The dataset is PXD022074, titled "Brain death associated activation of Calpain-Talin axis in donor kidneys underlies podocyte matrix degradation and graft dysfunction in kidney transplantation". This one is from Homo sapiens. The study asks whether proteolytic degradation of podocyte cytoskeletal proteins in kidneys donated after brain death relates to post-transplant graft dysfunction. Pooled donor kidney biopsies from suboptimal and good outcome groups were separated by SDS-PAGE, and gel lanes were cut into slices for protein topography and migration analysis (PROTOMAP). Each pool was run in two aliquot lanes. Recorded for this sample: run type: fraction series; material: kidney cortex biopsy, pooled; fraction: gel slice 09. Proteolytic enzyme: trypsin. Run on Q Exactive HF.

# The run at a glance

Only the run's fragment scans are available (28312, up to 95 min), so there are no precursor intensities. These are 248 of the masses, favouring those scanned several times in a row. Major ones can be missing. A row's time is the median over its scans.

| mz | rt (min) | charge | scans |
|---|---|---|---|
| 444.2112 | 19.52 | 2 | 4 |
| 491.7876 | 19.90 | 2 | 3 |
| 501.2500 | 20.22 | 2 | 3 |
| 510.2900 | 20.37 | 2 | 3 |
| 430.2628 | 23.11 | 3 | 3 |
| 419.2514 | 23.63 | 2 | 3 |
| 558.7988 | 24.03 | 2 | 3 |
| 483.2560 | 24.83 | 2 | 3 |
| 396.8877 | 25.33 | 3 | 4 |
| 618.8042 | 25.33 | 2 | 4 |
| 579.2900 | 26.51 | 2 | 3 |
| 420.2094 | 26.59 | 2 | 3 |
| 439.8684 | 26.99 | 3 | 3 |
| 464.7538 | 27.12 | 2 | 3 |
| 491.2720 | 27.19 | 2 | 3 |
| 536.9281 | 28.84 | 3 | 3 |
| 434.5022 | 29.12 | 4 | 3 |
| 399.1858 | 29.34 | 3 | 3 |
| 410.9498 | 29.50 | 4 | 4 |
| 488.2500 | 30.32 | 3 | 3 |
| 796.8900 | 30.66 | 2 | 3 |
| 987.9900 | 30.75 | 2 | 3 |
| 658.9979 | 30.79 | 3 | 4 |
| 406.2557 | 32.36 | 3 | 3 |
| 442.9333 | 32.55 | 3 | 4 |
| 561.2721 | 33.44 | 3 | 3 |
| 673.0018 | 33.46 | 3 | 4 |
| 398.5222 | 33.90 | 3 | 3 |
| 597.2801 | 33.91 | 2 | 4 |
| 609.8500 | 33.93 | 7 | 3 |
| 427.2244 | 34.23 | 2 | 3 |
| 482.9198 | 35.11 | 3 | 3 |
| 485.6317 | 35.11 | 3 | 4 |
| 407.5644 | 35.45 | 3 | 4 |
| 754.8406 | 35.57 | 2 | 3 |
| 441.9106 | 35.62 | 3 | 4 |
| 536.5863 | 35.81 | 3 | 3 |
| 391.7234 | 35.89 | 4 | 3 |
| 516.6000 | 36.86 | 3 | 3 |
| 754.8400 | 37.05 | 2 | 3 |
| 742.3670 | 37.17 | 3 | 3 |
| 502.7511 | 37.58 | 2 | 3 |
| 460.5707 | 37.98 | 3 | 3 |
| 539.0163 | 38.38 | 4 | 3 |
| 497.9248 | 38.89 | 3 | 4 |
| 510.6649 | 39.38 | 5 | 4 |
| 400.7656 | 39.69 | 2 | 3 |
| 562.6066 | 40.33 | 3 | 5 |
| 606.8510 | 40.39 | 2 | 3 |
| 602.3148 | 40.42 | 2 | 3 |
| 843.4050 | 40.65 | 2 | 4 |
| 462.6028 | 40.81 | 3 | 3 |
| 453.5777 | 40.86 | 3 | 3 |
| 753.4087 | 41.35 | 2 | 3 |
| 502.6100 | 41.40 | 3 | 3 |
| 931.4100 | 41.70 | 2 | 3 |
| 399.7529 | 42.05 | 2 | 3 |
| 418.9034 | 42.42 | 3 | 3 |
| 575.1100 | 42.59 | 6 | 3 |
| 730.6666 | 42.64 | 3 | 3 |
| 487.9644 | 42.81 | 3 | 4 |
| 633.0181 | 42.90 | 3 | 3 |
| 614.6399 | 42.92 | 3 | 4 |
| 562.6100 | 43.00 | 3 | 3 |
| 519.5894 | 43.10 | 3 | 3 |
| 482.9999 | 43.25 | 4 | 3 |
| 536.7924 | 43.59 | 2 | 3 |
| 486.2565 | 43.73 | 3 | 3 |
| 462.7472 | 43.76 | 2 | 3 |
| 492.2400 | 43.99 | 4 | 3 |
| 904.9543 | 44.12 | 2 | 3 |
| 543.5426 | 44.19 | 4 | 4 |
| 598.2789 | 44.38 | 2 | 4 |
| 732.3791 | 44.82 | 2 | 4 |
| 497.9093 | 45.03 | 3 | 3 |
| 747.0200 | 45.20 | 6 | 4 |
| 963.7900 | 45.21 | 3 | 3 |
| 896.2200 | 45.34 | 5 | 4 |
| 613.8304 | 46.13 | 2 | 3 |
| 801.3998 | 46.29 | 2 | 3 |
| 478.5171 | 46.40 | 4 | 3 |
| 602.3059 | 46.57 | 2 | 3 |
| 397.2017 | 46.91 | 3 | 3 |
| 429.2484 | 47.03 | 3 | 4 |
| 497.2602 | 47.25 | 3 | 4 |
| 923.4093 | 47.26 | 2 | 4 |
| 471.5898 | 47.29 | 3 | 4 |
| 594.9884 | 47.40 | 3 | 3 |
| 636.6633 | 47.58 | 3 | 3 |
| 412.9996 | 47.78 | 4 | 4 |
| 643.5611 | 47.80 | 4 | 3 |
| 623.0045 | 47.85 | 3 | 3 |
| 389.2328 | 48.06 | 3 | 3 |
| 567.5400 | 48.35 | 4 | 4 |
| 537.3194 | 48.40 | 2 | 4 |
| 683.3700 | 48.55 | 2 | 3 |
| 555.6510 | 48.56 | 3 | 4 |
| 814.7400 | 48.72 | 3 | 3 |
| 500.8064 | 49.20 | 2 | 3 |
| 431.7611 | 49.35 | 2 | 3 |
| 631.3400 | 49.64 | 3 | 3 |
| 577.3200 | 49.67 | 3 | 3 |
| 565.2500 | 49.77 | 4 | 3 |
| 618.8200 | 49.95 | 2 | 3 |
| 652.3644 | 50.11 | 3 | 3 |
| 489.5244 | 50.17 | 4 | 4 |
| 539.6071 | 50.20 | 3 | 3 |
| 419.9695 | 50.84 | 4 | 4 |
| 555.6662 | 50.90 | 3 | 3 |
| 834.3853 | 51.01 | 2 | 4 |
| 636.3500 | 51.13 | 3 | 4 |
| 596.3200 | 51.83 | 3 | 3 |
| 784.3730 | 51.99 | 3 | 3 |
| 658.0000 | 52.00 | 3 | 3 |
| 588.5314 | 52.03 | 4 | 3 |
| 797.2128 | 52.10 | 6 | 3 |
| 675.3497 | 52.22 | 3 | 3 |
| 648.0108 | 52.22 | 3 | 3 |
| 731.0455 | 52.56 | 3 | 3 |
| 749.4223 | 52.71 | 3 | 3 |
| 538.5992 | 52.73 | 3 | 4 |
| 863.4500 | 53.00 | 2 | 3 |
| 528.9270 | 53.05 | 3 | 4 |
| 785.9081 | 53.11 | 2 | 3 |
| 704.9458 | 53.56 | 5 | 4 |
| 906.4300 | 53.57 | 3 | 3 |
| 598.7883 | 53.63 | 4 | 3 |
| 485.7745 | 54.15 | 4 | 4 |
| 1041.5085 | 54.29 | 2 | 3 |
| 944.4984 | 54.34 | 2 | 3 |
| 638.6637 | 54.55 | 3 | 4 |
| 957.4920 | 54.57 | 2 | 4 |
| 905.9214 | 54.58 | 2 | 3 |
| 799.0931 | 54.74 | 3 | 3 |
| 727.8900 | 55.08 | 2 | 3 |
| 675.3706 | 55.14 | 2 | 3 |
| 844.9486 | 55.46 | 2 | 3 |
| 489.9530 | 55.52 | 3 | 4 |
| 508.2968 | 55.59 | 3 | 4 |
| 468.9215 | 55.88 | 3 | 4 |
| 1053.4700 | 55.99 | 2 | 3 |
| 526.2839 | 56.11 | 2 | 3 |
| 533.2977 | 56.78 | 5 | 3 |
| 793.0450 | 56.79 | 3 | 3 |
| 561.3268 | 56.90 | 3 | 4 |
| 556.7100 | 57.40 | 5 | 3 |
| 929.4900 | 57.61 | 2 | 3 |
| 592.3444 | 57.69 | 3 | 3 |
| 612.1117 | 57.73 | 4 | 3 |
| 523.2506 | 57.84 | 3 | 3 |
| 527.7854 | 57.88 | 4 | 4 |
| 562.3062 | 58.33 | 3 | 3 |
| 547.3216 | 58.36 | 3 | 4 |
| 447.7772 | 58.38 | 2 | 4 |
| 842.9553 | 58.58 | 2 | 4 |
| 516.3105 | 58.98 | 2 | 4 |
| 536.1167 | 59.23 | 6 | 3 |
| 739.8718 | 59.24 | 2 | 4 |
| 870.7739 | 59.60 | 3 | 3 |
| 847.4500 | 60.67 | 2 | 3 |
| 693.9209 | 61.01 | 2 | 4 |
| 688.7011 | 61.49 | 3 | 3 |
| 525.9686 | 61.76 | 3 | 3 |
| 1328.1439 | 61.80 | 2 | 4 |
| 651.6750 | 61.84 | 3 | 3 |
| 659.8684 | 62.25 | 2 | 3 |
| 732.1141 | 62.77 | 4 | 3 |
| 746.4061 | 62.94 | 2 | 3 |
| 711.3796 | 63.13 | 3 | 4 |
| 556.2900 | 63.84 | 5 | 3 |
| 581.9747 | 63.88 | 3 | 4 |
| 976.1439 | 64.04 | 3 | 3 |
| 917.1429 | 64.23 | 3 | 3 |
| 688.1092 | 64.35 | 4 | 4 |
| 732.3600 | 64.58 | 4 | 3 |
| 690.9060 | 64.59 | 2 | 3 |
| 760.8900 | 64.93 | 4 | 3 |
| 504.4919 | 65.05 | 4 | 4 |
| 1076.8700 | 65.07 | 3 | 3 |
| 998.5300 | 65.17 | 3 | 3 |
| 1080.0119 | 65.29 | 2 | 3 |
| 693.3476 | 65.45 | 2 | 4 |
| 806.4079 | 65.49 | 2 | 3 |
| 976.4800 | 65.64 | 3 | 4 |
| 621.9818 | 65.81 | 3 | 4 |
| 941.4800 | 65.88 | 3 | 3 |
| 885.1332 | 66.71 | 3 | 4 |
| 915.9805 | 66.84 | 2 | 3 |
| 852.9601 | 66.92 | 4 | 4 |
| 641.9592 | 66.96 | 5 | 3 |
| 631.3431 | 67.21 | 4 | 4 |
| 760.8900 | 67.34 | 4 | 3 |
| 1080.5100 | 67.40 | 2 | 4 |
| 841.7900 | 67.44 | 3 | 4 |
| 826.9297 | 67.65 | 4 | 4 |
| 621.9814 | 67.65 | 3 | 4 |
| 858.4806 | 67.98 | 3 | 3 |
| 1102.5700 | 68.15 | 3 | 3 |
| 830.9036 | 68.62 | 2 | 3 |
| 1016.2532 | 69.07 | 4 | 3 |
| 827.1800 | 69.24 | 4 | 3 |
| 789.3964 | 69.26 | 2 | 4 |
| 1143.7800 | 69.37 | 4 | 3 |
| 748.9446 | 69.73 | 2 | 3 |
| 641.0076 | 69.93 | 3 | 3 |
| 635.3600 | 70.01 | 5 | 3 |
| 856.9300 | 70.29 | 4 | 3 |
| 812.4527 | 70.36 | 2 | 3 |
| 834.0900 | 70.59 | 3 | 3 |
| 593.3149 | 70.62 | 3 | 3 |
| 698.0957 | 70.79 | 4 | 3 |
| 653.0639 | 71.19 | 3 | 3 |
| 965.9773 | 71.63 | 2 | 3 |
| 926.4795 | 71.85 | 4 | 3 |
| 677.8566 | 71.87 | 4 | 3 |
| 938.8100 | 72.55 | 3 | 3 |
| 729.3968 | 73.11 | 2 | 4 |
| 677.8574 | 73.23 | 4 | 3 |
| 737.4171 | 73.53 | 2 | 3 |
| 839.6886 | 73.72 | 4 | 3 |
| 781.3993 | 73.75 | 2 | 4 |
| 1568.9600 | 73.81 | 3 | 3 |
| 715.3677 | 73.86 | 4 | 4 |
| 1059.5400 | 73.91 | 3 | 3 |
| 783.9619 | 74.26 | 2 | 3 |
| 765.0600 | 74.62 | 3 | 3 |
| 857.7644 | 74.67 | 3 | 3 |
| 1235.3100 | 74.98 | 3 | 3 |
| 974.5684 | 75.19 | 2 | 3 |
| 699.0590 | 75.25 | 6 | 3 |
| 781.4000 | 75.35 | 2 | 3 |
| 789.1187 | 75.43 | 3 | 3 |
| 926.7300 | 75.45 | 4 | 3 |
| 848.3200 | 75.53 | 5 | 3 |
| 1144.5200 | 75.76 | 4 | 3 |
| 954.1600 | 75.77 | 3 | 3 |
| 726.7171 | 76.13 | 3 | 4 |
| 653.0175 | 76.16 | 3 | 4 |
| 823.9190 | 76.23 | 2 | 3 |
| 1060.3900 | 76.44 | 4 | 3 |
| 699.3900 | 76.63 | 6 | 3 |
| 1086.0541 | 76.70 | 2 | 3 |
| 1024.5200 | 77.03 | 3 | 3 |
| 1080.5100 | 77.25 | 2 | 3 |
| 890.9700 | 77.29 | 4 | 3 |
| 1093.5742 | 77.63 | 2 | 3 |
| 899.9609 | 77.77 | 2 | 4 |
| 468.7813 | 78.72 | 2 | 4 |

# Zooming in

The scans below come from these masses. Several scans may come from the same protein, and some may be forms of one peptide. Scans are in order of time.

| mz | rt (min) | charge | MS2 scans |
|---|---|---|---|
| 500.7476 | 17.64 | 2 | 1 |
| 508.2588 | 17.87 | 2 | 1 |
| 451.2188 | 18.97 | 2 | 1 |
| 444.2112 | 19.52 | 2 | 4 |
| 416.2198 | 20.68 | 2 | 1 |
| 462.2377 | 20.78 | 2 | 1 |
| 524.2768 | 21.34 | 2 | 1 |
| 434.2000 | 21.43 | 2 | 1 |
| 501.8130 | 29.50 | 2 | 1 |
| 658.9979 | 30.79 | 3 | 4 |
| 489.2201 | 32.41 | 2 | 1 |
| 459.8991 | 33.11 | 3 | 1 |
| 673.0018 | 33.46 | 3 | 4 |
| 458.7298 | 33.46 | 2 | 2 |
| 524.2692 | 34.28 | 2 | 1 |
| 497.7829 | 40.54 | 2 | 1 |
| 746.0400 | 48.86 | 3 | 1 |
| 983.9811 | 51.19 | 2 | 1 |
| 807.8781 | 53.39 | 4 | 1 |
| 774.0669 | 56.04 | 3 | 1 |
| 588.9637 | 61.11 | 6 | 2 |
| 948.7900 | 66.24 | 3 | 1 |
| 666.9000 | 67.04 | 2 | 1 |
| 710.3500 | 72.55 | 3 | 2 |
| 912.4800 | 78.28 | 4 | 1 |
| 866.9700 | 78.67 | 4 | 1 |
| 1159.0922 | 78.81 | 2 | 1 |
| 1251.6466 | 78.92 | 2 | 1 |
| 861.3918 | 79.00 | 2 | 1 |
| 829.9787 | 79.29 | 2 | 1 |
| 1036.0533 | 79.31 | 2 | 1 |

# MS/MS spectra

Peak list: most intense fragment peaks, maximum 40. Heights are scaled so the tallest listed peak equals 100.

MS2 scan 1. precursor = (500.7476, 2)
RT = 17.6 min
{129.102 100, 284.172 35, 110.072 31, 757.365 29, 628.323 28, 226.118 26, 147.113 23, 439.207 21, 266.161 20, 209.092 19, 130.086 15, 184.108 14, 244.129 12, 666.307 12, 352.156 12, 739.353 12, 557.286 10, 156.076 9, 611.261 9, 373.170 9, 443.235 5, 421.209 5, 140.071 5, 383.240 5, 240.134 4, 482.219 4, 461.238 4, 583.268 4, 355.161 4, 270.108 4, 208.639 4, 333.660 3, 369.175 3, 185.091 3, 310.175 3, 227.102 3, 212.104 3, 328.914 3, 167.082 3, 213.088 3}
Ions assigned: {"Imm-H": 110.072, "y1-H2O": 129.102, "y1-NH3": 130.086, "y1": 147.113, "b2-H2O": 226.118, "b2-NH3": 227.102, "b2": 244.129, "y2-H2O": 266.161, "y2": 284.172, "b3-H2O": 355.161, "b3": 373.170, "y3": 383.240, "y7 2+": 443.235, "internal-AC[Propionamide]VH": 482.219, "y4": 557.286, "y5": 628.323, "y6-H2O": 739.353, "y6": 757.365}
Candidate: DKEAC[Propionamide]VHK
Certainty: 90%

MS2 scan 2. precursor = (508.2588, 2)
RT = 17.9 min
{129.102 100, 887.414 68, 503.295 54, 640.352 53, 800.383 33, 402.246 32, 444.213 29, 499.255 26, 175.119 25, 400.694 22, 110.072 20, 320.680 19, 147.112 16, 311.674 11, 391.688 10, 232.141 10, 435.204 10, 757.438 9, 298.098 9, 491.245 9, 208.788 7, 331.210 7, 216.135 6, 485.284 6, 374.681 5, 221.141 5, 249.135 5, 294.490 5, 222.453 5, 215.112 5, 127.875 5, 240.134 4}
Ions assigned: {"Imm-H": 110.072, "y1": 175.119, "y2-NH3": 215.112, "b2": 216.135, "y2": 232.141, "internal-C[Carbamidomethyl]H": 298.098, "y6-H2O 2+": 311.674, "y6 2+": 320.680, "y3": 331.210, "y7-H2O 2+": 391.688, "y7 2+": 400.694, "y4": 402.246, "y8-H2O 2+": 435.204, "y8 2+": 444.213, "y5-H2O": 485.284, "parent-H2O 2+": 499.255, "y5": 503.295, "y6": 640.352, "y7": 800.383, "y8": 887.414}
Candidate: KSC[Carbamidomethyl]HTAVGR
Certainty: 85%
Next best: KSC[Carbamidomethyl]HTGLGR (10%)

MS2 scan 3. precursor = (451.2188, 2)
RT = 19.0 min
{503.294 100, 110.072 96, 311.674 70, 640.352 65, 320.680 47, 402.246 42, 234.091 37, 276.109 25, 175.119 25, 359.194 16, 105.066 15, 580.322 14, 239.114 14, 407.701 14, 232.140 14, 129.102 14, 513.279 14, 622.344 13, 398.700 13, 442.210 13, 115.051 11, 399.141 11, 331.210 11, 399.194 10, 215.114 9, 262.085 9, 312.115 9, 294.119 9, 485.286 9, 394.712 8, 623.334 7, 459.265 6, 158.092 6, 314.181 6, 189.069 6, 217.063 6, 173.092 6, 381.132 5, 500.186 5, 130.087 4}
Compared with scan 2, the neutral mass is about 114.08 Da lighter. Recurring here: that scan's y1, y2, y3, y4, y5, y6 and y6 2+.
Ions assigned: {"Imm-H": 110.072, "y1-NH3": 158.092, "internal-TA": 173.092, "y1": 175.119, "y2-NH3": 215.114, "y2": 232.140, "a2": 234.091, "internal-HT": 239.114, "b2": 262.085, "y6-H2O 2+": 311.674, "y3-NH3": 314.181, "y6 2+": 320.680, "y3": 331.210, "b3-H2O": 381.132, "y7-H2O 2+": 398.700, "b3": 399.141, "y7-NH3 2+": 399.194, "y4": 402.246, "y7 2+": 407.701, "parent-H2O 2+": 442.210, "y5-H2O": 485.286, "y5": 503.294, "y6-H2O": 622.344, "y6": 640.352}
Candidate: SC[Propionamide]HTAVGR
Certainty: 90%

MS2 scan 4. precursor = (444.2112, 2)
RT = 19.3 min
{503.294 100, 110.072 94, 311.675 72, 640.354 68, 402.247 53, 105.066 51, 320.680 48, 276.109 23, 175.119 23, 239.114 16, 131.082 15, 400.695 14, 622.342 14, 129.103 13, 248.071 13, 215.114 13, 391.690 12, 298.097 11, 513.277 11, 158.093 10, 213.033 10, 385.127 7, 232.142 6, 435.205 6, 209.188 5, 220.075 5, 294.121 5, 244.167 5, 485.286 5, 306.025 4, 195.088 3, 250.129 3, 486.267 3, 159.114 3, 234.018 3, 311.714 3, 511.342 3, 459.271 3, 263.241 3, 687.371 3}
Ions assigned: {"Imm-H": 110.072, "y1-NH3": 158.093, "y1": 175.119, "y2-NH3": 215.114, "a2": 220.075, "y2": 232.142, "internal-HT": 239.114, "b2": 248.071, "internal-C[Carbamidomethyl]H": 298.097, "y6-H2O 2+": 311.675, "y6 2+": 320.680, "b3": 385.127, "y7-H2O 2+": 391.690, "y7 2+": 400.695, "y4": 402.247, "parent-H2O 2+": 435.205, "y5-H2O": 485.286, "y5-NH3": 486.267, "y5": 503.294, "y6-H2O": 622.342, "y6": 640.354}
Candidate: SC[Carbamidomethyl]HTGLGR
Certainty: 70%
Next best: SC[Carbamidomethyl]HTAVGR (20%)

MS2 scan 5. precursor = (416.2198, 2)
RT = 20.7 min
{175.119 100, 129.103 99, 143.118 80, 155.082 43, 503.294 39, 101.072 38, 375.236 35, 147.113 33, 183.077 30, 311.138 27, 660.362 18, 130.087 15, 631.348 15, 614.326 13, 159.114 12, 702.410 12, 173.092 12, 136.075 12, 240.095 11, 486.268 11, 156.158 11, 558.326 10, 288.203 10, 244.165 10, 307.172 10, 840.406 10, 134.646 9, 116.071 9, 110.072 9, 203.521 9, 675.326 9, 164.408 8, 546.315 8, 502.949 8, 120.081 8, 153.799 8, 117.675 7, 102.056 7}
Ions assigned: {"Imm-Q": 101.072, "a1": 102.056, "a2": 173.092, "y1": 175.119, "b2-H2O": 183.077, "y2": 288.203, "y5-H2O 2+": 307.172, "b3-H2O": 311.138, "y3": 375.236, "y4-NH3": 486.268, "y4": 503.294, "y5-NH3": 614.326, "y5": 631.348}
Candidate: EAQQSLR
Certainty: 90%

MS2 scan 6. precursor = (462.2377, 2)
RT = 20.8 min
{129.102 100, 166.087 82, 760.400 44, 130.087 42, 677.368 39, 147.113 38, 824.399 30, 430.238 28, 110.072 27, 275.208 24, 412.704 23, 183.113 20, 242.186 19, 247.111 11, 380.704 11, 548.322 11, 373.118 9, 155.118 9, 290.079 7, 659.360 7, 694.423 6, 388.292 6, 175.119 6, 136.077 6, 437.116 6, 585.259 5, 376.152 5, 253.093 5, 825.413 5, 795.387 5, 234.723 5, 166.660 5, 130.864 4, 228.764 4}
Ions assigned: {"y1-H2O": 129.102, "y1-NH3": 130.087, "y1": 147.113, "b2-CH4SO": 183.113, "b2": 247.111, "y2": 275.208, "b3": 376.152, "y6-CH4SO 2+": 380.704, "y3": 388.292, "y6 2+": 412.704, "parent-CH4SO 2+": 430.238, "internal-M[Oxidation]EC[Carbamidomethyl]": 437.116, "y4": 548.322, "y5-H2O": 659.360, "y5": 677.368, "y6-CH4SO": 760.400, "y6": 824.399}
Candidate: VM[Oxidation]EC[Carbamidomethyl]LKK
Certainty: 99%

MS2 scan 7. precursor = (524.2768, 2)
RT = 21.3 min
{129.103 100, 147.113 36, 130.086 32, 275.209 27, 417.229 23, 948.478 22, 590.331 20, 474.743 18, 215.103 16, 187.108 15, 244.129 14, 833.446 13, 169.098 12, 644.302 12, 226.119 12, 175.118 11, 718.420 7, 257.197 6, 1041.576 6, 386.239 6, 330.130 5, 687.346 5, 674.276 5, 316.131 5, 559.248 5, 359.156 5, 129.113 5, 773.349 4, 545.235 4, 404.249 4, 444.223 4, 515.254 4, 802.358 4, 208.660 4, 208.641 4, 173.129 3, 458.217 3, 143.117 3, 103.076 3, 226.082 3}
Ions assigned: {"y1-H2O": 129.103, "y1-NH3": 130.086, "y1": 147.113, "a2": 187.108, "b2": 215.103, "internal-DK": 244.129, "y2-H2O": 257.197, "y2": 275.209, "internal-WE": 316.131, "b3": 330.130, "internal-DDK": 359.156, "y3-H2O": 386.239, "y3": 404.249, "y6 2+": 417.229, "internal-KWE": 444.223, "b4": 458.217, "y7 2+": 474.743, "internal-DDKW": 545.235, "internal-DKWE": 559.248, "y4": 590.331, "b5": 644.302, "y5": 718.420, "b6": 773.349, "y6": 833.446, "y7": 948.478}
Candidate: VDDKWEKK
Certainty: 99%

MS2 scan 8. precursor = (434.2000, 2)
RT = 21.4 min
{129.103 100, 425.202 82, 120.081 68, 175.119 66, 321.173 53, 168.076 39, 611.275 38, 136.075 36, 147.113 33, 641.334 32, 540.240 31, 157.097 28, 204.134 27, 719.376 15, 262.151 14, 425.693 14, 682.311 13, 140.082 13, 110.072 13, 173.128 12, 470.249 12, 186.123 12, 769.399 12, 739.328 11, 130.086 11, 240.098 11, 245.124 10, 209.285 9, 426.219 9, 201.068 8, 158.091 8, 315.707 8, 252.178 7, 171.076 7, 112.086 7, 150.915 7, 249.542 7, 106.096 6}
Ions assigned: {"Imm-R-NH3": 112.086, "Imm-Y": 136.075, "a2": 158.091, "b2-H2O": 168.076, "y1": 175.119, "b3-NH3": 240.098, "y2-NH3": 245.124, "y2": 262.151, "parent-NH3 2+": 425.693, "y4": 540.240, "y5": 611.275, "y6": 682.311, "y7": 739.328}
Candidate: QGAADYSR
Certainty: 99%

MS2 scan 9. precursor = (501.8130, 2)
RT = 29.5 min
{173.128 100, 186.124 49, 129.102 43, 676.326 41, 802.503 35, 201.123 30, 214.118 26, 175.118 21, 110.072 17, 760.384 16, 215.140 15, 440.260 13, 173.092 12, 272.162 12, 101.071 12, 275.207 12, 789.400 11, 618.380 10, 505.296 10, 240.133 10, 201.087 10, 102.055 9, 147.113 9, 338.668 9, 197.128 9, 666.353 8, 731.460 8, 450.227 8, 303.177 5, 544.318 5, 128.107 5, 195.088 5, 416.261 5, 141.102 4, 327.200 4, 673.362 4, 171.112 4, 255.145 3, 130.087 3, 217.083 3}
Ions assigned: {"Imm-E": 102.055, "y1-H2O": 129.102, "y1-NH3": 130.087, "y1": 147.113, "a2": 173.128, "b2": 201.123, "b3": 272.162, "y2": 275.207, "y4": 505.296, "y5": 618.380, "y6": 731.460, "y7": 802.503}
Candidate: TVALLTEKK
Certainty: 99%

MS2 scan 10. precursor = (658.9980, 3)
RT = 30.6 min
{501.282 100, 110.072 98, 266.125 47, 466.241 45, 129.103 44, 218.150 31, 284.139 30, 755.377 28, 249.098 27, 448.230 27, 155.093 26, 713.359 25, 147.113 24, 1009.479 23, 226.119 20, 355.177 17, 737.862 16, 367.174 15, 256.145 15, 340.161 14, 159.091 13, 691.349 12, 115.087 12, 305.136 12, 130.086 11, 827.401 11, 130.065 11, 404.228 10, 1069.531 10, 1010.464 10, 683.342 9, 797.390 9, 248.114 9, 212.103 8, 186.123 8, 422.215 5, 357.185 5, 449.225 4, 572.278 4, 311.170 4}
Ions assigned: {"Imm-H": 110.072, "y1-H2O": 129.103, "y1-NH3": 130.086, "y1": 147.113, "Imm-W": 159.091, "internal-GK": 186.123, "internal-NP": 212.103, "y2": 218.150, "internal-PQ": 226.119, "b2-H2O": 248.114, "b2-NH3": 249.098, "internal-PW-CO": 256.145, "b2": 266.125, "internal-PW": 284.139, "internal-PQN": 340.161, "internal-PWA": 355.177, "y6 2+": 357.185, "b3": 367.174, "y3": 404.228, "b4-H2O": 448.230, "b4": 466.241, "y4": 501.282, "b6": 691.349, "y6": 713.359, "b14 2+": 737.862, "y14 2+": 755.377, "y7": 827.401, "y10": 1069.531}
Candidate: HQTVPQNTGGKNPDPWAK
Certainty: 99%

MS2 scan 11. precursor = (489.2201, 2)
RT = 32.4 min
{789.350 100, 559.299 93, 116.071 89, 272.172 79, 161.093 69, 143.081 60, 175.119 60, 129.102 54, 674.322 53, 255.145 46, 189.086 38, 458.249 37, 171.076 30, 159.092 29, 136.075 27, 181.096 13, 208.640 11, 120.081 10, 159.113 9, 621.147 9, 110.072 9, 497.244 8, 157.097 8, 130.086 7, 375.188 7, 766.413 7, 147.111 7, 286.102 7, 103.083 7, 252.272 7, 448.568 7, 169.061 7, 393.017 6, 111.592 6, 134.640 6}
Ions assigned: {"Imm-W": 159.092, "a2": 161.093, "b2-H2O": 171.076, "y1": 175.119, "b2": 189.086, "y2-NH3": 255.145, "y2": 272.172, "b3-H2O": 286.102, "y3": 458.249, "y4": 559.299, "y5": 674.322, "y6": 789.350}
Candidate: STDDTWPR
Certainty: 99%

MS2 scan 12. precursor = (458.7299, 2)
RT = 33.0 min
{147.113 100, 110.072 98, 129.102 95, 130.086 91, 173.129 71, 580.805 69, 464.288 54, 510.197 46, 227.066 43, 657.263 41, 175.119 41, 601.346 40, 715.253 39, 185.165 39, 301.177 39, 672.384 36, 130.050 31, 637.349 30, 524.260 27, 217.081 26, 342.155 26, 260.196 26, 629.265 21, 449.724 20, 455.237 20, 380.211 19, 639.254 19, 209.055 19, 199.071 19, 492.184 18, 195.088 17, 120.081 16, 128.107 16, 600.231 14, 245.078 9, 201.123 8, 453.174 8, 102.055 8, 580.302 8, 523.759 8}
Ions assigned: {"Imm-H": 110.072, "Imm-F": 120.081, "y1-H2O": 129.102, "a1": 130.050, "y1-NH3": 130.086, "y1": 147.113, "internal-HG": 195.088, "a2": 217.081, "b2-H2O": 227.066, "b2": 245.078, "y2": 260.196, "y5 2+": 301.177, "internal-HGF": 342.155, "y7 2+": 380.211, "parent-H2O 2+": 449.724, "b4": 453.174, "internal-HGFL": 455.237, "y4": 464.288, "b5-H2O": 492.184, "b5": 510.197, "y5": 601.346, "a6": 629.265, "b6-H2O": 639.254, "b6": 657.263, "y6": 672.384}
Candidate: [Acetyl]-DSAHGFLK
Certainty: 90%

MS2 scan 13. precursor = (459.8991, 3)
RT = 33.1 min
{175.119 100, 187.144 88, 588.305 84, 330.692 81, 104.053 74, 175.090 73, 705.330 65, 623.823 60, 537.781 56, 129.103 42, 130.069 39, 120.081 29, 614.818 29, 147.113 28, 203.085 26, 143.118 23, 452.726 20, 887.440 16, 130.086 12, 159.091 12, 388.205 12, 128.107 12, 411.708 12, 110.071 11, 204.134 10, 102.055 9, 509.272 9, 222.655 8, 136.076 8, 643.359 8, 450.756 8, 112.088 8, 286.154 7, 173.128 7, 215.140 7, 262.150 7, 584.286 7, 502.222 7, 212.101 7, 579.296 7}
Ions assigned: {"Imm-E": 102.055, "Imm-M": 104.053, "Imm-R-NH3": 112.088, "a2": 175.090, "y1": 175.119, "b2": 203.085, "y3 2+": 222.655, "y5 2+": 330.692, "y6 2+": 388.205, "y7 2+": 452.726, "y8 2+": 509.272, "y9 2+": 537.781, "y10-H2O 2+": 579.296, "y10 2+": 588.305, "y11-H2O 2+": 614.818, "y11 2+": 623.823, "y5-NH3": 643.359}
Candidate: MATGIEDSELRR
Certainty: 99%

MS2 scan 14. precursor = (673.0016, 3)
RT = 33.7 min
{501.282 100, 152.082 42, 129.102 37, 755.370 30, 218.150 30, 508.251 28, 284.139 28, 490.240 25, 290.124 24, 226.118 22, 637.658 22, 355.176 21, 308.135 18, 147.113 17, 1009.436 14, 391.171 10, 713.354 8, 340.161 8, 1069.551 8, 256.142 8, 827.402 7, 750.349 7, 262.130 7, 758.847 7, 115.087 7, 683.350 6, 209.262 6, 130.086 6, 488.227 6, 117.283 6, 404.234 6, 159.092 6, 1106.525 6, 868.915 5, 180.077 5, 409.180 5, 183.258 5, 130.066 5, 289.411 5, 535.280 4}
Relative to scan 10, the neutral mass is about 42.01 Da heavier. Shared peaks include scan 10's y1, y2, y3, y4, y6, y7, y10 and y14 2+. Moved by the same mass: scan 10's b2 to 308.135, b3 to 409.180, b4 to 508.251.
Ions assigned: {"y1-H2O": 129.102, "y1-NH3": 130.086, "y1": 147.113, "a1": 152.082, "Imm-W": 159.092, "b1": 180.077, "y2": 218.150, "internal-PQ": 226.118, "internal-PW-CO": 256.142, "internal-PW": 284.139, "b2-H2O": 290.124, "b2": 308.135, "internal-PQN": 340.161, "internal-PWA": 355.176, "b3-H2O": 391.171, "y3": 404.234, "b3": 409.180, "b4-H2O": 490.240, "y4": 501.282, "b4": 508.251, "y10 2+": 535.280, "y6": 713.354, "b14-NH3 2+": 750.349, "y14 2+": 755.370, "b14 2+": 758.847, "y7": 827.402, "y10": 1069.551}
Candidate: [Acetyl]-HQTVPQNTGGKNPDPWAK
Certainty: 90%

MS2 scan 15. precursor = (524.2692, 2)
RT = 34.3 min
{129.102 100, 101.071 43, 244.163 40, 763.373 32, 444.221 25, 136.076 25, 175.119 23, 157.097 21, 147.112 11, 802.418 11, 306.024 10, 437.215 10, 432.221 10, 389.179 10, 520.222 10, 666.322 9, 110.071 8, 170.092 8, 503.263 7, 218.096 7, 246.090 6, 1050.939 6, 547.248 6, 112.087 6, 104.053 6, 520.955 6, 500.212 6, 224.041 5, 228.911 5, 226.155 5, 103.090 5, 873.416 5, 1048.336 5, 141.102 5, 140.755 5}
Ions assigned: {"Imm-Q": 101.071, "Imm-M": 104.053, "a2": 129.102, "Imm-Y": 136.076, "y1": 147.112, "b2": 157.097, "y2-H2O": 226.155, "y2": 244.163, "internal-QPY": 389.179, "y4": 432.221, "y5": 503.263, "internal-PYAGM": 520.222, "y6": 666.322, "y7": 763.373}
Candidate: GVQPYAGMPK
Certainty: 99%

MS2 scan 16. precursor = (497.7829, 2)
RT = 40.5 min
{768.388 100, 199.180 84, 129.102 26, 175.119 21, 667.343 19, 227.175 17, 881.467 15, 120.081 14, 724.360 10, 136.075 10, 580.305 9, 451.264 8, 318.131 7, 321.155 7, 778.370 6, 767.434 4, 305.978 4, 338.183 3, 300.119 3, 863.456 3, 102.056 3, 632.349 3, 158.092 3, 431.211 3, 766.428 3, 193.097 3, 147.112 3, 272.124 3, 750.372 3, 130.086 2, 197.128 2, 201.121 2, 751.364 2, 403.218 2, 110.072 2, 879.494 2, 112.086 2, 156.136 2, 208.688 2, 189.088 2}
Ions assigned: {"Imm-E": 102.056, "Imm-R-NH3": 112.086, "Imm-Y": 136.075, "y1-NH3": 158.092, "y1": 175.119, "internal-TS": 189.088, "a2": 199.180, "b2": 227.175, "internal-TSE-H2O": 300.119, "internal-TSE": 318.131, "y2-NH3": 321.155, "y2": 338.183, "internal-ITSE": 431.211, "y3": 451.264, "y4": 580.305, "y5": 667.343, "y6-H2O": 750.372, "y6-NH3": 751.364, "y6": 768.388, "y7-H2O": 863.456, "y7": 881.467}
Candidate: IITSELYR
Certainty: 99%

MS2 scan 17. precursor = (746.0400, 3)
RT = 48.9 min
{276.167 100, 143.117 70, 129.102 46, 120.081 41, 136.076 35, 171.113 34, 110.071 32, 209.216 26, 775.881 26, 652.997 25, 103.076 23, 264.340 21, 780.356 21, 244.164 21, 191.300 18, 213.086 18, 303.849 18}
Ions assigned: {"Imm-F": 120.081, "y1-H2O": 129.102, "Imm-Y": 136.076, "a2": 143.117, "b2": 171.113, "y2": 244.164, "y14 2+": 775.881}
Candidate: GILGSQEPDFKGVQPYAGM[Oxidation]PK isolated at M+1
Certainty: 45%
Next best: GILGSQ[Deamidated]EPDFKGVQPYAGM[Oxidation]PK (5%)

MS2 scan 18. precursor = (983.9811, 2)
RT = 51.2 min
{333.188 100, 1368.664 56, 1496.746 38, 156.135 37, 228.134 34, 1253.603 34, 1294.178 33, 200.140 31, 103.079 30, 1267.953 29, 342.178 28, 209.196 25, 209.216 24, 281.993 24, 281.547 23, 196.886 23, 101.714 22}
Ions assigned: {"a2": 200.140, "b2": 228.134, "y3": 333.188, "b3": 342.178, "y11": 1368.664, "y12": 1496.746}
Candidate: NLNEKDYE[Methyl]LLC[Carbamidomethyl]LDGTR
Certainty: 20%
Next best: NLNEKDYELLC[Carbamidomethyl]LD[Methyl]GTR (20%)

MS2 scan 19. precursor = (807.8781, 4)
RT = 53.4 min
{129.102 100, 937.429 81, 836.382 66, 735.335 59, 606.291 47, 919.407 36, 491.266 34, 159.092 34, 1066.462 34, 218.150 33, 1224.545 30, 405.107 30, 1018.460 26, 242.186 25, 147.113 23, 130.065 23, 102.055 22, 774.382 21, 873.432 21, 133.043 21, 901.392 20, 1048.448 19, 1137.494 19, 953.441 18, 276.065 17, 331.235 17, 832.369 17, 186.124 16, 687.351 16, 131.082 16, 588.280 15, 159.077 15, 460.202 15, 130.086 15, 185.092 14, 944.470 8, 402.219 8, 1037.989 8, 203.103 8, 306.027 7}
Ions assigned: {"Imm-E": 102.055, "y1-H2O": 129.102, "y1-NH3": 130.086, "internal-SA-CO": 131.082, "Imm-C(cam)": 133.043, "y1": 147.113, "internal-SA": 159.077, "Imm-W": 159.092, "internal-TT-H2O": 185.092, "internal-GK": 186.124, "internal-TT": 203.103, "y2": 218.150, "b2": 242.186, "internal-C[Carbamidomethyl]D": 276.065, "y3": 331.235, "b3": 402.219, "internal-C[Carbamidomethyl]DE": 405.107, "b7 2+": 460.202, "y4": 491.266, "y5-H2O": 588.280, "y5": 606.291, "y6": 735.335, "b6": 832.369, "y7": 836.382, "b15 2+": 873.432, "b7-H2O": 901.392, "b7": 919.407, "y8": 937.429, "b16 2+": 953.441, "b8": 1018.460, "b18-NH3 2+": 1037.989, "y9-H2O": 1048.448, "y9": 1066.462, "y11": 1224.545}
Candidate: LKC[Carbamidomethyl]DEWSVNSVGKIEC[Carbamidomethyl]VSAETTEDC[Carbamidomethyl]IAK
Certainty: 99%

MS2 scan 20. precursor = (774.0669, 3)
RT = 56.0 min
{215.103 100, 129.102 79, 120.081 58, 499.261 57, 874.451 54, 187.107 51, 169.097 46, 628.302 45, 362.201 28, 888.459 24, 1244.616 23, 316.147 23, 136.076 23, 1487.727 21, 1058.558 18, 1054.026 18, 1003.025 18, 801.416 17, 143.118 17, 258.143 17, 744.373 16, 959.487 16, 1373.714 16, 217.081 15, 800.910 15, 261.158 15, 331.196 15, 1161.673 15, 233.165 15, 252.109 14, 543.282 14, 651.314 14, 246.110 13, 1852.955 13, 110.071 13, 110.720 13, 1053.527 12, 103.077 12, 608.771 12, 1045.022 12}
Ions assigned: {"Imm-H": 110.071, "Imm-F": 120.081, "y1-H2O": 129.102, "a2": 187.107, "b2": 215.103, "internal-DT": 217.081, "internal-IF-CO": 233.165, "internal-HN": 252.109, "internal-SGI": 258.143, "internal-IF": 261.158, "b3": 316.147, "y3": 362.201, "y4": 499.261, "y5": 628.302, "b13-H2O 2+": 651.314, "y13 2+": 744.373, "y14 2+": 800.910, "y14 2+ isotope": 801.416, "y15 2+": 874.451, "y7": 888.459, "y17 2+": 959.487, "y18 2+": 1003.025, "y19-NH3 2+": 1045.022, "y19 2+": 1053.527, "y19 2+ isotope": 1054.026, "y9": 1058.558, "y11": 1244.616, "y13": 1487.727}
Candidate: VDTSGIFLDKGEGLIFEHNTK
Certainty: 99%

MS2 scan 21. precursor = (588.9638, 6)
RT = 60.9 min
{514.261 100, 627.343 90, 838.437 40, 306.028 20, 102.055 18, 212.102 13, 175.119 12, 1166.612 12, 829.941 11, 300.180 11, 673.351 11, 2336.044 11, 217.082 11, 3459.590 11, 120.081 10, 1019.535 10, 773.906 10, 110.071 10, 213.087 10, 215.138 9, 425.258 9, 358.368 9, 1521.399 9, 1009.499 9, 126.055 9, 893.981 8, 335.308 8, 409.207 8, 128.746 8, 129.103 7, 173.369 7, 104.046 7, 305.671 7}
Ions assigned: {"Imm-E": 102.055, "Imm-H": 110.071, "Imm-F": 120.081, "y1": 175.119, "internal-PN": 212.102, "internal-TL": 215.138, "internal-ES": 217.082, "y3": 425.258, "b4": 514.261, "b5": 627.343, "y13 2+": 829.941, "b7": 838.437, "y14 2+": 893.981, "y8": 1019.535, "y9": 1166.612}
Candidate: IREDLPNLESSEETEQINKHFHNTLEHLR
Certainty: 90%

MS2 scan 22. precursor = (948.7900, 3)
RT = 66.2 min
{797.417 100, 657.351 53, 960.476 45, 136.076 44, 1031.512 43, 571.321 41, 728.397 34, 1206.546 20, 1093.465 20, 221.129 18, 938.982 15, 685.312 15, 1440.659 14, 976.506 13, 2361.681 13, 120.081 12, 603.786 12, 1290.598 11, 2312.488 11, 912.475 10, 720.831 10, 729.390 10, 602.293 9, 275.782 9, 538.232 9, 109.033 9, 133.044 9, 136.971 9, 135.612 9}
Ions assigned: {"Imm-F": 120.081, "Imm-C(cam)": 133.044, "Imm-Y": 136.076, "b9-H2O 2+": 538.232, "y5": 571.321, "b10 2+": 603.786, "b11 2+": 685.312, "b12 2+": 720.831, "y7": 797.417, "y8": 960.476, "y9": 1031.512, "b9": 1093.465, "b10": 1206.546, "y11": 1290.598, "b12": 1440.659}
Candidate: ATWNDRFSDIYALC[Carbamidomethyl]VAYPEPLGER isolated at M+1
Certainty: 90%

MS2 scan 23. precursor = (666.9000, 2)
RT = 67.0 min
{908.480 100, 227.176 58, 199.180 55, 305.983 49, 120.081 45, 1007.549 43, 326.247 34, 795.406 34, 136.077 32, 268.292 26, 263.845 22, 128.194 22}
Ions assigned: {"Imm-F": 120.081, "a2": 199.180, "b2": 227.176, "b3": 326.247, "y7": 795.406, "y8": 908.480, "y9": 1007.549}
Candidate: LIVVLSDAFLSR
Certainty: 90%

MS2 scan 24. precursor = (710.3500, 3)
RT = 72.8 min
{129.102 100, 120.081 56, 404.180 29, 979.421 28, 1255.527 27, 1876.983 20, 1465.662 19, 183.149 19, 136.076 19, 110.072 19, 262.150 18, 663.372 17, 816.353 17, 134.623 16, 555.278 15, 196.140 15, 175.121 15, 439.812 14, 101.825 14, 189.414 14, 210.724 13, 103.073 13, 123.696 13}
Ions assigned: {"Imm-H": 110.072, "Imm-F": 120.081, "Imm-Y": 136.076, "y1": 175.121, "y2": 262.150, "b5": 663.372, "y6": 816.353, "y7": 979.421, "y9": 1255.527, "y11": 1465.662}
Candidate: LKHFHPLFEYFDYESR isolated at M+1
Certainty: 90%

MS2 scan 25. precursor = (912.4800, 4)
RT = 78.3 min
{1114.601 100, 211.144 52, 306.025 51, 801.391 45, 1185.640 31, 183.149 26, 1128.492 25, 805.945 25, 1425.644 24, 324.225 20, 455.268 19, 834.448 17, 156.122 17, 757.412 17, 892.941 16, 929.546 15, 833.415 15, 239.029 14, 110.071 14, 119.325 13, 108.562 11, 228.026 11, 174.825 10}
Ions assigned: {"Imm-H": 110.071, "internal-LP-CO": 183.149, "internal-LP": 211.144, "internal-IPI": 324.225, "internal-PIIM": 455.268, "y6": 757.412, "b7": 801.391, "y15 2+": 805.945, "y16 2+": 834.448, "y9": 1114.601, "b10": 1128.492, "y10": 1185.640, "b13": 1425.644}
Candidate: TTNSFHLPDDPSIPIIMVGPGTGIAPFIGFLQHR isolated at M+1
Certainty: 60%

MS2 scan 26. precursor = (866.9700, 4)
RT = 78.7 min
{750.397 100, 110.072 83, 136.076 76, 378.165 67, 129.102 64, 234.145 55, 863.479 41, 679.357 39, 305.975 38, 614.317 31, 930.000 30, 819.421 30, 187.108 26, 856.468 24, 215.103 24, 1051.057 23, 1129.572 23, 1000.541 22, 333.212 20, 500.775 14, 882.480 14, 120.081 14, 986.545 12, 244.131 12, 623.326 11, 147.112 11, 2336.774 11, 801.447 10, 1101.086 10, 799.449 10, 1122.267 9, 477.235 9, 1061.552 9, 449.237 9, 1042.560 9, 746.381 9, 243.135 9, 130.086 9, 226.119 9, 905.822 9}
Ions assigned: {"Imm-H": 110.072, "Imm-F": 120.081, "y1-H2O": 129.102, "y1-NH3": 130.086, "Imm-Y": 136.076, "y1": 147.112, "a2": 187.108, "b2": 215.103, "y2": 234.145, "internal-LE": 243.135, "internal-DK": 244.131, "y3": 333.212, "b3": 378.165, "a4": 449.237, "b4": 477.235, "y10 2+": 500.775, "b11-H2O 2+": 623.326, "y7": 679.357, "b13 2+": 746.381, "y8": 750.397, "y15 2+": 799.449, "b7": 819.421, "y16 2+": 856.468, "y9": 863.479, "y17 2+": 930.000, "y18 2+": 986.545, "y10": 1000.541, "y19-NH3 2+": 1042.560, "y19 2+": 1051.057, "b9": 1061.552, "y11": 1129.572}
Candidate: VDYVDKVLETTVEIFNKLNLEHIATSSAVSK isolated at M+2
Certainty: 99%

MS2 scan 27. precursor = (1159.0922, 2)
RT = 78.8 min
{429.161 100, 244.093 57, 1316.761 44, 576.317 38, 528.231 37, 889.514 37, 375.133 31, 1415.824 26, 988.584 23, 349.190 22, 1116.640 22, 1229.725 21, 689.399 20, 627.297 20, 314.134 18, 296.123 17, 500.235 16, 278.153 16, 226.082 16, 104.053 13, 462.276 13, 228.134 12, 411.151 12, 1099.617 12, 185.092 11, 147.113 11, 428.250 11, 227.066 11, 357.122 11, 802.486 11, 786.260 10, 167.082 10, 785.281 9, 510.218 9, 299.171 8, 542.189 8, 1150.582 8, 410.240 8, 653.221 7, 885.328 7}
Ions assigned: {"Imm-M": 104.053, "y1": 147.113, "internal-PS-H2O": 167.082, "internal-PS": 185.092, "b2-H2O": 226.082, "b2-NH3": 227.066, "internal-QV": 228.134, "b2": 244.093, "y2": 278.153, "internal-PSE-H2O": 296.123, "internal-NLA": 299.171, "internal-PSE": 314.134, "y3": 349.190, "b3-H2O": 357.122, "b3": 375.133, "internal-VSLQ": 428.250, "internal-PSED": 429.161, "y4": 462.276, "internal-PSEDV": 528.231, "b5-NH3": 542.189, "y5": 576.317, "internal-PSEDVV": 627.297, "y6": 689.399, "b7-H2O": 785.281, "b7-NH3": 786.260, "y7": 802.486, "b8-NH3": 885.328, "y8": 889.514, "y9": 988.584, "y10-NH3": 1099.617, "y10": 1116.640, "parent-NH3 2+": 1150.582, "y11": 1229.725, "y12": 1316.761, "y13": 1415.824}
Candidate: QDMPSEDVVSLQVSLINLAMK
Certainty: 99%

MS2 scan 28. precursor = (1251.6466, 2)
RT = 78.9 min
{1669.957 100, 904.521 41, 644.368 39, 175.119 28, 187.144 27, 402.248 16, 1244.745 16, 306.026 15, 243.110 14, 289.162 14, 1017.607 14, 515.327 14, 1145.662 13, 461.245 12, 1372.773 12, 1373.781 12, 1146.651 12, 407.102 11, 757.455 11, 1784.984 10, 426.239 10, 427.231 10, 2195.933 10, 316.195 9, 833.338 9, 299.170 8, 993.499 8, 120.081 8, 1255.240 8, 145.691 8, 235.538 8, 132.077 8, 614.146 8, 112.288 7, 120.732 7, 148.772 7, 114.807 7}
Ions assigned: {"Imm-F": 120.081, "y1": 175.119, "internal-NQ": 243.110, "y2": 289.162, "b3": 299.170, "y3": 402.248, "internal-C[Carbamidomethyl]MD": 407.102, "b4": 427.231, "y4": 515.327, "y5": 644.368, "y6": 757.455, "b7": 833.338, "y7": 904.521, "y8": 1017.607, "y9": 1145.662, "y10": 1244.745, "y11": 1372.773, "y11 isotope": 1373.781, "y14": 1669.957, "y15": 1784.984}
Candidate: IANQC[Carbamidomethyl]MDPSLQVQLFIEILNR
Certainty: 99%

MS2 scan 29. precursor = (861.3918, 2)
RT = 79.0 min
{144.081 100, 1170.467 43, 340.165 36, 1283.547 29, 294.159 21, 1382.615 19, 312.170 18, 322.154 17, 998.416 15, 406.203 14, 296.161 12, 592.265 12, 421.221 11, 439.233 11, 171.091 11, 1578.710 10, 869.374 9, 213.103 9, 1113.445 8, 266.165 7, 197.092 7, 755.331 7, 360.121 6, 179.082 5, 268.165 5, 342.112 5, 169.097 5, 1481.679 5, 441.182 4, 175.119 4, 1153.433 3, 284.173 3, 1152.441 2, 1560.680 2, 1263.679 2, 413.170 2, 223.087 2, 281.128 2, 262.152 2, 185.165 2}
Ions assigned: {"y1": 175.119, "y2": 262.152, "b5": 592.265}
Candidate: KENYGSITSMGYESR
Certainty: 35%

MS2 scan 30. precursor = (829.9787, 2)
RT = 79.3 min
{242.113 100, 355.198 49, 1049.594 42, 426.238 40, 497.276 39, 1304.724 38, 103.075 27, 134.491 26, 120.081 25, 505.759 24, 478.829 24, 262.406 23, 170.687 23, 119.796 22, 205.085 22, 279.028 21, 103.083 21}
Ions assigned: {"Imm-F": 120.081, "b2": 242.113, "b3": 355.198, "b4": 426.238, "b5": 497.276, "y9": 1049.594}
Candidate: [Acetyl]-AQLAAITLIIGTFER
Certainty: 40%

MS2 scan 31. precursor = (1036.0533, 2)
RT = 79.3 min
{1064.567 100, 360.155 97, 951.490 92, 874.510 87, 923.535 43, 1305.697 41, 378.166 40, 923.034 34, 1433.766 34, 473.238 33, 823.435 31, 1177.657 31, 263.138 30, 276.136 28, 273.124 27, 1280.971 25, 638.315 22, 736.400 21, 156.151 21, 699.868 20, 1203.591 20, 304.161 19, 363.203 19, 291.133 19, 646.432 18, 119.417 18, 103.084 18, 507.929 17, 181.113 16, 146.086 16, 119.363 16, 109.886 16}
Ions assigned: {"a2": 263.138, "b2-H2O": 273.124, "internal-FQ": 276.136, "b2": 291.133, "y2": 304.161, "b3-H2O": 360.155, "b3": 378.166, "b4-H2O": 473.238, "b5": 638.315, "y6": 736.400, "y7": 823.435, "y8": 951.490, "y9": 1064.567, "y10": 1177.657, "y12": 1433.766}
Candidate: [Acetyl]-TFSLFQQLIQSSFVVER
Certainty: 90%

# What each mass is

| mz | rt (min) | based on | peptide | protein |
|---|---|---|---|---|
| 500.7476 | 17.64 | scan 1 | DKEAC[Propionamide]VHK | TF |
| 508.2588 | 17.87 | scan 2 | KSC[Carbamidomethyl]HTAVGR | TF |
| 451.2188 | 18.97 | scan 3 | SC[Propionamide]HTAVGR | TF |
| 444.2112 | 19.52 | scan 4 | SC[Carbamidomethyl]HTGLGR (uncertain) | TF, if the peptide is right |
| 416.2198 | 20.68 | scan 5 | EAQQSLR | - |
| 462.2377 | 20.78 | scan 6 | VM[Oxidation]EC[Carbamidomethyl]LKK | VPS35 |
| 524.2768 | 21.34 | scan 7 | VDDKWEKK | VPS35 |
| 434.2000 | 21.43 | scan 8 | QGAADYSR | MTRR |
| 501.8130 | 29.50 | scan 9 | TVALLTEKK | AFG3L2 |
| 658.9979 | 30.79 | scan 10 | HQTVPQNTGGKNPDPWAK | TF |
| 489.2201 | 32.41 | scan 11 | STDDTWPR | RAB11FIP5 |
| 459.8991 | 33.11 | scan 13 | MATGIEDSELRR | CUL4A |
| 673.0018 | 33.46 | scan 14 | [Acetyl]-HQTVPQNTGGKNPDPWAK | TF |
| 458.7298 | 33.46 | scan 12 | [Acetyl]-DSAHGFLK | TF |
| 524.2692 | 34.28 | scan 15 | GVQPYAGMPK | SLC3A1 |
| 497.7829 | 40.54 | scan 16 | IITSELYR | EIF2B5 |
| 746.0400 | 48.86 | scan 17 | GILGSQEPDFKGVQPYAGM[Oxidation]PK isolated at M+1 (only a guess) | SLC3A1, if the peptide is right |
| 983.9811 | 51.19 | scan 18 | NLNEKDYE[Methyl]LLC[Carbamidomethyl]LDGTR (only a guess) | TF, if the peptide is right |
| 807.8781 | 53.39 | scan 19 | LKC[Carbamidomethyl]DEWSVNSVGKIEC[Carbamidomethyl]VSAETTEDC[Carbamidomethyl]IAK | TF |
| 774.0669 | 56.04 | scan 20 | VDTSGIFLDKGEGLIFEHNTK | SLC3A1 |
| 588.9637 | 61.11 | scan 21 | IREDLPNLESSEETEQINKHFHNTLEHLR | VPS35 |
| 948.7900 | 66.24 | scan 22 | ATWNDRFSDIYALC[Carbamidomethyl]VAYPEPLGER isolated at M+1 | CUL2 |
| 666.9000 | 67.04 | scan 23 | LIVVLSDAFLSR | SIGIRR |
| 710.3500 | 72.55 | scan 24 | LKHFHPLFEYFDYESR isolated at M+1 | VPS35 |
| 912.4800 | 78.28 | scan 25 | TTNSFHLPDDPSIPIIMVGPGTGIAPFIGFLQHR isolated at M+1 (uncertain) | MTRR, if the peptide is right |
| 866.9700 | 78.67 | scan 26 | VDYVDKVLETTVEIFNKLNLEHIATSSAVSK isolated at M+2 | VPS35 |
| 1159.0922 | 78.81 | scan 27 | QDMPSEDVVSLQVSLINLAMK | VPS35 |
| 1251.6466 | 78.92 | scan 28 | IANQC[Carbamidomethyl]MDPSLQVQLFIEILNR | VPS35 |
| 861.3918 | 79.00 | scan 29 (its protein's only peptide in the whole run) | KENYGSITSMGYESR (only a guess) | ZKSCAN5, if the peptide is right (rests on one peptide) |
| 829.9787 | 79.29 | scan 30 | [Acetyl]-AQLAAITLIIGTFER (only a guess) | VPS35, if the peptide is right |
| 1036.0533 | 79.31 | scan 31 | [Acetyl]-TFSLFQQLIQSSFVVER | STAT1 |

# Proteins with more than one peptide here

- Scans 1, 2, 3, 10, 12, 14 and 19: 6 peptides of Serotransferrin (TF, P02787). These scans cover residues 316-323, 372-399, 467-475, 554-571 and 611-618 of its 698 residues. Scans 4 and 18 may belong here too.
- Scans 6, 7, 21, 24, 26, 27 and 28: 7 peptides of Vacuolar protein sorting-associated protein 35 (VPS35, Q96QK1). These scans cover residues 340-360, 366-396, 418-433, 549-556, 696-702, 706-726 and 750-778 of its 796 residues. Scan 30 may belong here too.
- Scans 15 and 20: 2 peptides of Amino acid transporter heavy chain SLC3A1 (SLC3A1, Q07837). These scans cover residues 61-70 and 633-653 of its 685 residues. Scan 17 may belong here too.